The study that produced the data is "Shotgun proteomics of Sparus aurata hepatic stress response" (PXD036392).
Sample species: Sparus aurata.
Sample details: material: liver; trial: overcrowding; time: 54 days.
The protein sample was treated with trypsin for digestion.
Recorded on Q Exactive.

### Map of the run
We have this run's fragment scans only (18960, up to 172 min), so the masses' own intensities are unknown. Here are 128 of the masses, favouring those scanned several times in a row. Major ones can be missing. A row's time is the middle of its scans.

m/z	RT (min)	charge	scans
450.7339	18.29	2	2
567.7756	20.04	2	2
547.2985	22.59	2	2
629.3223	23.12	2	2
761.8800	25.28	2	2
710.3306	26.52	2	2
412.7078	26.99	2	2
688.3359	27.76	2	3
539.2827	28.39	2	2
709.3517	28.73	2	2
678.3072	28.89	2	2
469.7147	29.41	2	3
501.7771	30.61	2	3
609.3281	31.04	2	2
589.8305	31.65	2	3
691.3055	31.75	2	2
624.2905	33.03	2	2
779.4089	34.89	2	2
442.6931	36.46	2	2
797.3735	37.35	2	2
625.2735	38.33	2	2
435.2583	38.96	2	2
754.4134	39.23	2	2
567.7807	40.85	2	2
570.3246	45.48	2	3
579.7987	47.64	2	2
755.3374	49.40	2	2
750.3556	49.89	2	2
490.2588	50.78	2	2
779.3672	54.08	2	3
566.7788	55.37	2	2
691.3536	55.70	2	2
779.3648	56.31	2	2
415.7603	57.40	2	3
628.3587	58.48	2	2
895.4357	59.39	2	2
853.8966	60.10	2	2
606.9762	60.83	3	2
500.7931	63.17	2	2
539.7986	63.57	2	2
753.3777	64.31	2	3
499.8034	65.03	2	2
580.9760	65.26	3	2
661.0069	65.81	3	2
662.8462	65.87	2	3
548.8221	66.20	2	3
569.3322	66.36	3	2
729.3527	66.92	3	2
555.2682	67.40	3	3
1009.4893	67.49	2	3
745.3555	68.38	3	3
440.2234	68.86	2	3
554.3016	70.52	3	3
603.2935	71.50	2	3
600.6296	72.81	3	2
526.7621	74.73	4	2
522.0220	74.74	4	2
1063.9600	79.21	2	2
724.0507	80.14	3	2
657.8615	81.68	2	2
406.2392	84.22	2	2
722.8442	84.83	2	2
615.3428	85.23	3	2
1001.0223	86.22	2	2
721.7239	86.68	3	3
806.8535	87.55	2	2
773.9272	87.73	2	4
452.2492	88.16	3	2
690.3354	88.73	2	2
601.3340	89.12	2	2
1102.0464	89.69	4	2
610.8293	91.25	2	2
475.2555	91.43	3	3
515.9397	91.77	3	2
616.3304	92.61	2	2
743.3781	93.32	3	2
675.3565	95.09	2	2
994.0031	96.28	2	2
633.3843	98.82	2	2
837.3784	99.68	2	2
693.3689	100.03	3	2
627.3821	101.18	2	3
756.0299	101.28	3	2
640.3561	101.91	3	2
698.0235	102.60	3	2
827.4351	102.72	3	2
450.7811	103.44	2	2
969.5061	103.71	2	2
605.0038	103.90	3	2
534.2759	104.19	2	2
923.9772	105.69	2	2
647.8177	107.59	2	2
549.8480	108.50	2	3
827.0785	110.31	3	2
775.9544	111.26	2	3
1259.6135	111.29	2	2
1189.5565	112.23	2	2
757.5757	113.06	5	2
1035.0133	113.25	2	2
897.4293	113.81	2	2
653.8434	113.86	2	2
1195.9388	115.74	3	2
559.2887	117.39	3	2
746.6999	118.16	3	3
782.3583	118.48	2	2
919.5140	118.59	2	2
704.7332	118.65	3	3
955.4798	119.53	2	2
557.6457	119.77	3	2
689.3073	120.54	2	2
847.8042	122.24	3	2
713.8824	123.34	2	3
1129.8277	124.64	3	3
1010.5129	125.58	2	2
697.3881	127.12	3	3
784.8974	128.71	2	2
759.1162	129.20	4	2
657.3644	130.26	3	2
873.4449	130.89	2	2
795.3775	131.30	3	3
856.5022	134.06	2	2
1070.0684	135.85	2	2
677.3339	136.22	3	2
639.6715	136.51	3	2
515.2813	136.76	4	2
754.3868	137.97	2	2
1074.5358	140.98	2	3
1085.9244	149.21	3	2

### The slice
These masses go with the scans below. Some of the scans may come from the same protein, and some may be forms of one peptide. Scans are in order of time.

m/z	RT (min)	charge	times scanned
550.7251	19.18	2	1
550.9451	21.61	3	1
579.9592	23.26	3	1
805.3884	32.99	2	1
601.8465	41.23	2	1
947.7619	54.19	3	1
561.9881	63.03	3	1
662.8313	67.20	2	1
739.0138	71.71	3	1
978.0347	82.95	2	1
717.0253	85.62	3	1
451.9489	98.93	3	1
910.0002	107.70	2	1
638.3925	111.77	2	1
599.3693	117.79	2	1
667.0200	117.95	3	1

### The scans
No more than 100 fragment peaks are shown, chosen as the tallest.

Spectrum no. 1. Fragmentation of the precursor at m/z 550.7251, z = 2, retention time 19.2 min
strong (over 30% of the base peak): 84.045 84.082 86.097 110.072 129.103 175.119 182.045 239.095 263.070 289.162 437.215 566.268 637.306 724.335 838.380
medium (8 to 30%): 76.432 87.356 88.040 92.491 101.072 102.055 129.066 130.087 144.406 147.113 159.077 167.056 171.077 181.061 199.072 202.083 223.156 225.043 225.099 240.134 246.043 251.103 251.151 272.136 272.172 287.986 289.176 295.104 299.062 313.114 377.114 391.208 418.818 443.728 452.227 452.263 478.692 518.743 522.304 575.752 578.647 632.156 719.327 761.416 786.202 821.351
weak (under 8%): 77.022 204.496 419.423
Fragment assignments: a1 88.040; y1 175.119; b2-CH4SO 199.072; b2 263.070; y2-NH3 272.136; y2 289.162; b3-CH4SO 313.114; b3 377.114; y3 452.227; y4 566.268; y5 637.306; y6 724.335; y7-NH3 821.351; y7 838.380
Leading candidate: DM(ox)NSANYNR
Confidence: 99%

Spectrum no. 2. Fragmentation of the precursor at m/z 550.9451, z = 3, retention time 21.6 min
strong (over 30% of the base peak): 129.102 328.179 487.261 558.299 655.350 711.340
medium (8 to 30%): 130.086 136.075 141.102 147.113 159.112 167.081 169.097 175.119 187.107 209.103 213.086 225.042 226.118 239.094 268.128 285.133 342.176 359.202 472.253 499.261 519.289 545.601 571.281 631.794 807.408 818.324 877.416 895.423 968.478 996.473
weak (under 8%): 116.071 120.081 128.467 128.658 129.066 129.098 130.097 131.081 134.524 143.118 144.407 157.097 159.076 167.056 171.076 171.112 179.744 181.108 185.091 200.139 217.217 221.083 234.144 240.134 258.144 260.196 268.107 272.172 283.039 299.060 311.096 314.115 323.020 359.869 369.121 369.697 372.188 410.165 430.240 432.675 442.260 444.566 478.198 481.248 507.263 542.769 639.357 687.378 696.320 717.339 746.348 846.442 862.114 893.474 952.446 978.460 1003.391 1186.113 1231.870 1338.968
Fragment assignments: int. AG 129.066; int. PA-CO 141.102; int. PS-CO 157.097; int. PS-H2O 167.081; int. PA 169.097; y1 175.119; int. PS 185.091; int. PD 213.086; int. PAG 226.118; y7++ 328.179; y3-NH3 342.176; y3 359.202; y8-H2O++ 369.697; y4 430.240; b5-H2O 481.248; y5 487.261; b5 499.261; y6 558.299; y7 655.350; b7 711.340; b9-H2O 877.416; b9 895.423; a10 968.478; b10-H2O 978.460; b10 996.473
Leading candidate: RGPSTPDPSTPAGAPSR
Confidence: 99%

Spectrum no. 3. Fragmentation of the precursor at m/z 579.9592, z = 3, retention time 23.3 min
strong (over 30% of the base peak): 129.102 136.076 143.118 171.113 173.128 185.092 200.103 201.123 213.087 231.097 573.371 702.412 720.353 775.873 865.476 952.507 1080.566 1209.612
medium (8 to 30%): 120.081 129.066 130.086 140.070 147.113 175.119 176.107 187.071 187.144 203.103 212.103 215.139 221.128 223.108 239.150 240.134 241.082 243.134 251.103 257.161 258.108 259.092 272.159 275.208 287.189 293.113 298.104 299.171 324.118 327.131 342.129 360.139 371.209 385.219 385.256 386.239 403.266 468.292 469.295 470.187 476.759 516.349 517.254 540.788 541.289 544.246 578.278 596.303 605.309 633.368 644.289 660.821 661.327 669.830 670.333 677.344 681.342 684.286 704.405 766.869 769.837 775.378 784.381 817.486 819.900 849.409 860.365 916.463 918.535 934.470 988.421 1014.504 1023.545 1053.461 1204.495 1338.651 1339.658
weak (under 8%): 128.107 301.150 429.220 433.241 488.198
Fragment assignments: int. GA 129.066; y1-H2O 129.102; y1-NH3 130.086; immonium Y 136.076; a2 143.118; y1 147.113; b2 171.113; int. EG 187.071; int. AQ 200.103; int. TE-CO 203.103; int. TE-H2O 213.087; int. SY-CO 223.108; int. TE 231.097; int. EE-H2O 241.082; int. SY 251.103; int. QK 257.161; int. EGA 258.108; int. EE 259.092; y2 275.208; y5++ 287.189; int. YE 293.113; b3 299.171; int. AQT 301.150; int. TEE-H2O 342.129; int. TEE 360.139; y3-H2O 385.256; y3-NH3 386.239; y3 403.266; y7++ 433.241; y8++ 476.759; int. QTEE 488.198; y4 516.349; y10++ 540.788; y10++ 13C 541.289; y5 573.371; y11-H2O++ 596.303; y11++ 605.309; y12-H2O++ 660.821; y12-H2O++ 13C 661.327; y12++ 669.830; y12++ 13C 670.333; y6 702.412; y13++ 720.353; y14-H2O++ 775.378; y14-NH3++ 775.873; y14++ 784.381; y15++ 819.900; y7 865.476; y8 952.507; y9 1023.545; y10 1080.566; y11 1209.612; y12 1338.651; y12 13C 1339.658
Leading candidate: VAQTEEGASYEGIQKK
Confidence: 99%

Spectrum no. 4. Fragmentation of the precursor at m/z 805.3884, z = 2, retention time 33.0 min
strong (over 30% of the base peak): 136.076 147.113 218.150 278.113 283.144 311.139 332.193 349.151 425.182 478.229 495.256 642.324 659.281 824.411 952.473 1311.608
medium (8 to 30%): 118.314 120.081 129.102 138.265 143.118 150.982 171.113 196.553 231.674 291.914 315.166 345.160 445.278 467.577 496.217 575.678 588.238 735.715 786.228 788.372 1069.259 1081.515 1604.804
Against scan 3, this peptide measures about 128.09 Da lighter. The peaks in common include scan 3's b2 and y1. Moved by the same mass: that scan's y5 to 445.278 (y4 here), y8 to 824.411 (y7 here), y10 to 952.473 (y9 here), y11 to 1081.515 (y10 here).
Fragment assignments: y1-H2O 129.102; immonium Y 136.076; a2 143.118; y1 147.113; b2 171.113; y4 445.278; y7 824.411; y9 952.473; y10 1081.515; y12 1311.608
Leading candidate: VAQTEEGASYEGIQK
Confidence: 95%
Alternatives: VAQTEEGASYEIGQK - 5%
The peaks leave doubt about the order of one residue pair.

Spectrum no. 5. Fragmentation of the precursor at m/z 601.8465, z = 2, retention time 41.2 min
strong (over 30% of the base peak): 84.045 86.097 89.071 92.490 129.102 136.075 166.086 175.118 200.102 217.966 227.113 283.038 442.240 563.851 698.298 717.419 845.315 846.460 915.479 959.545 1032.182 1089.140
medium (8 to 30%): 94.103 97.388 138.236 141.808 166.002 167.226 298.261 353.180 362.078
Fragment assignments: immonium E-H2O 84.045; immonium L/I 86.097; y1 175.118; b2-NH3 227.113; y7 717.419; y8 846.460; b9 915.479; y9 959.545
Leading candidate: SRLEASSLALR
Confidence: 99%

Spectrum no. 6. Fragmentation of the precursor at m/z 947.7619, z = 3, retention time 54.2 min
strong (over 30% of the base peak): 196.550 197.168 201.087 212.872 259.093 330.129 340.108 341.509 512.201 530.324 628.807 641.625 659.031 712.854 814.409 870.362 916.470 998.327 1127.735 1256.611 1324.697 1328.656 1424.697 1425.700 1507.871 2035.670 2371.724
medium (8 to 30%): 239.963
Fragment assignments: int. AEE 330.129; b5-NH3 512.201; y5 530.324; y12++ 628.807; y14++ 712.854; b8-H2O 870.362; y9 916.470; y12 1256.611; y14 1424.697; y14 13C 1425.700
Leading candidate: QAAEEMEVEAEEAPAPENGAEETPGKK
Confidence: 60%
Alternatives: other - 40%

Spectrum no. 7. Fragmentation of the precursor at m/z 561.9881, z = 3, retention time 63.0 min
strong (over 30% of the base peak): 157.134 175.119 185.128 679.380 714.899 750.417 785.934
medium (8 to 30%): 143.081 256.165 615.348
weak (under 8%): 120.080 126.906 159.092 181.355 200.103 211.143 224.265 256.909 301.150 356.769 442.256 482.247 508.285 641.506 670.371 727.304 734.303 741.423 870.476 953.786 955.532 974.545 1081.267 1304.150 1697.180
Fragment assignments: int. AA 143.081; a2 157.134; y1 175.119; b2 185.128; int. AAG 200.103; b3 256.165; int. AGAT 301.150; y8++ 508.285; y10++ 615.348; y12-H2O++ 670.371; y12++ 679.380; y13++ 714.899; y14++ 750.417; y15++ 785.934; y7-NH3 870.476
Leading candidate: LAAAGATIQELNTVRR
Confidence: 90%

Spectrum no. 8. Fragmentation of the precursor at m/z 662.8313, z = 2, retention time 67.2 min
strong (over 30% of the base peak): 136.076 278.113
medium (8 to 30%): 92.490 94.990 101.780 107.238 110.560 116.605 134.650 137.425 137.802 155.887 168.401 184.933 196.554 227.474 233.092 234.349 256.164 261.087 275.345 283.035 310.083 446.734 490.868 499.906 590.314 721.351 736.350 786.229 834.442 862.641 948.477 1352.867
Fragment assignments: immonium Y 136.076; b2-NH3 261.087; b2 278.113; y5 590.314; y6 721.351; y7 834.442; y8 948.477
Leading candidate: YNVNLMTNEVK
Confidence: 99%

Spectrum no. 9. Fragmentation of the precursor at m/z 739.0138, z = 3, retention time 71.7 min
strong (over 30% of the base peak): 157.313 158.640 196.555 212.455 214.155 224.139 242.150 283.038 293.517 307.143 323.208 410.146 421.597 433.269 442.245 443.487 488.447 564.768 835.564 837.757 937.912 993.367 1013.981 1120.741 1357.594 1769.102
Fragment assignments: a2 214.155; b2-H2O 224.139; b2 242.150; y2 307.143; b3-H2O 323.208; y16++ 937.912; y8-NH3 993.367; y11 1357.594
Leading candidate: QLVPGSEFPLHQENSNMC(cam)K
Confidence: 60%
Alternatives: other - 40%

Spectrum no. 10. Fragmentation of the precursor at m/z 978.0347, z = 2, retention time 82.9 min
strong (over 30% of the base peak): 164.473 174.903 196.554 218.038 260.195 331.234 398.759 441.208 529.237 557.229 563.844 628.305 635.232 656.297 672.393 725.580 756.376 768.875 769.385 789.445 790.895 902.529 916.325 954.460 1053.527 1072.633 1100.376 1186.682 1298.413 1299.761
Fragment assignments: y2 260.195; y3 331.234; a6 529.237; b6 557.229; a7 628.305; b7 656.297; b16++ 756.376; b8 769.385; y8 789.445; y9 902.529; b10 954.460; b11 1053.527; y11 1072.633; y12 1186.682; y13 1299.761
Leading candidate: SSTSGHVLNAVIGSNSLALK
Confidence: 99%

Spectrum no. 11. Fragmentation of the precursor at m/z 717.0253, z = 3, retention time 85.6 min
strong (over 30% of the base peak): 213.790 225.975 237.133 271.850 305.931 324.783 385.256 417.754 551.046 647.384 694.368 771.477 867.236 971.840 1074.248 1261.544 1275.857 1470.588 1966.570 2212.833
Fragment assignments: b2 237.133; y3 385.256; y5 647.384
Leading candidate: HVESYLGSDQTGVEYVPLR
Confidence: 60%
Alternatives: other - 40%

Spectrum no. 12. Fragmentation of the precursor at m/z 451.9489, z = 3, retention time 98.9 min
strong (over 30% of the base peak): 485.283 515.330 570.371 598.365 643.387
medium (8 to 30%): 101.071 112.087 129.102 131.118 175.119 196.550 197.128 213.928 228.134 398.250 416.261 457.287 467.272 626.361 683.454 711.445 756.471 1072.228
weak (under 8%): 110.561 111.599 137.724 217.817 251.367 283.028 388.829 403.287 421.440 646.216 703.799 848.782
Fragment assignments: immonium Q 101.071; immonium R-NH3 112.087; y1 175.119; int. QV 228.134; b4 398.250; y3 416.261; a5 457.287; b5-H2O 467.272; b5 485.283; y4 515.330; a6 570.371; b6 598.365; y5-NH3 626.361; y5 643.387; a7 683.454; b7 711.445; y6 756.471
Leading candidate: RGLASLLQVQLR
Confidence: 99%

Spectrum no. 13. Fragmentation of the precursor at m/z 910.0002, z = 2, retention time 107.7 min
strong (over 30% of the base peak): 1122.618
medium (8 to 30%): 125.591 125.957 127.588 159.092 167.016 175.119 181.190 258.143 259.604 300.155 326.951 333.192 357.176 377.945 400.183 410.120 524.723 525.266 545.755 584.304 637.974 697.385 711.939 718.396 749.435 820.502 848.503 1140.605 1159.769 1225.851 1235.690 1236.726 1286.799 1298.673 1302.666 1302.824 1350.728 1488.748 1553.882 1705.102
Fragment assignments: b3 300.155; int. ADAV 357.176; int. DAVN 400.183; b6 584.304; b7 697.385; y6 718.396; y10 1122.618; y11 1235.690
Leading candidate: IADAVNIPLGHLEESLK
Confidence: 90%

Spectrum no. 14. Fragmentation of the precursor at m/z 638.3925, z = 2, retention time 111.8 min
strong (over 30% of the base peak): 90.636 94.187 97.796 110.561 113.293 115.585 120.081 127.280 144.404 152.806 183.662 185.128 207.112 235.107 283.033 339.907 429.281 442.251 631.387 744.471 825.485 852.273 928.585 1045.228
Fragment assignments: immonium F 120.081; int. LA 185.128; a2 207.112; b2 235.107; y7++ 429.281; y5 631.387; y6 744.471; y8 928.585
Leading candidate: SFLALIQSIRK
Confidence: 99%

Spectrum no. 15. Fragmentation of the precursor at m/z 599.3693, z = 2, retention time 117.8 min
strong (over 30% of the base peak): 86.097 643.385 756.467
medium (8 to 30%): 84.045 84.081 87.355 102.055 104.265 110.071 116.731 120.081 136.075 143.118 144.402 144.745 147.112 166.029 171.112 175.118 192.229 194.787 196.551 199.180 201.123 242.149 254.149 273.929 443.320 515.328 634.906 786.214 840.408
Relative to scan 12, this peptide measures about 156.10 Da lighter. Recurring here: scan 12's y1, y4, y5 and y6. Shifted by that mass: that scan's b4 to 242.149 (b3 here).
Fragment assignments: immonium Q-NH3 84.045; immonium L/I 86.097; a2 143.118; b2 171.112; y1 175.118; int. SL 201.123; b3 242.149; y4 515.328; y5 643.385; y6 756.467
Leading candidate: GLASLLQVQLR
Confidence: 99%

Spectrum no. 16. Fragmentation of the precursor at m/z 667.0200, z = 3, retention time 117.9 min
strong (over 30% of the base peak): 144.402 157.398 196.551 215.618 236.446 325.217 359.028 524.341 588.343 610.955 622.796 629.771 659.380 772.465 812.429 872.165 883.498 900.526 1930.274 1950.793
Fragment assignments: y5 588.343; y6 659.380; y7 772.465; y8-NH3 883.498; y8 900.526
Leading candidate: DPSSKDDQLIQLAISNVR
Confidence: 60%
Alternatives: other - 40%

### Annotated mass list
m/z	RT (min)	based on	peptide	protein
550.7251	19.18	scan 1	DM(ox)NSANYNR	MTTP
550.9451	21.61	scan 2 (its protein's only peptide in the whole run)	RGPSTPDPSTPAGAPSR	CLPTM1 (rests on one peptide)
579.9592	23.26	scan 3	VAQTEEGASYEGIQKK	ALDH1L2
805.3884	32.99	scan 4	VAQTEEGASYEGIQK	ALDH1L2
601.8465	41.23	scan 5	SRLEASSLALR	IQGAP2
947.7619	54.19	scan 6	QAAEEMEVEAEEAPAPENGAEETPGKK (uncertain)	NOP56, if the peptide is right
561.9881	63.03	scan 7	LAAAGATIQELNTVRR	GLYCTK
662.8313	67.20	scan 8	YNVNLMTNEVK	MTTP
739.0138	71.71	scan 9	QLVPGSEFPLHQENSNMC(cam)K (uncertain)	MTTP, if the peptide is right
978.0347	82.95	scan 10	SSTSGHVLNAVIGSNSLALK	GLYCTK
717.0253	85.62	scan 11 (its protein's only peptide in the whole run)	HVESYLGSDQTGVEYVPLR (uncertain)	DHCR24, if the peptide is right (rests on one peptide)
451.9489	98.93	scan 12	RGLASLLQVQLR	MTTP
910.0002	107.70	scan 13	IADAVNIPLGHLEESLK	si:ch211-161h7.8
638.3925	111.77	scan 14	SFLALIQSIRK	MTTP
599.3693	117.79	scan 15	GLASLLQVQLR	MTTP
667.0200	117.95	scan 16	DPSSKDDQLIQLAISNVR (uncertain)	MTTP, if the peptide is right

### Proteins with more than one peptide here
- Scans 1, 8, 12, 14 and 15: 5 peptides of Microsomal triglyceride transfer protein (MTTP, A0A671WSY9). These scans cover residues 156-167, 334-344, 517-527 and 605-613 of its 893 residues. Scans 9 and 16 may belong here too.
- Scans 3 and 4: 2 peptides of 10-formyltetrahydrofolate dehydrogenase (ALDH1L2, A0A671WGF7). These scans cover residues 213-228 of its 923 residues.
- Scans 7 and 10: 2 peptides of Glycerate kinase (GLYCTK, A0A671W8V3). These scans cover residues 197-212 and 295-314 of its 524 residues.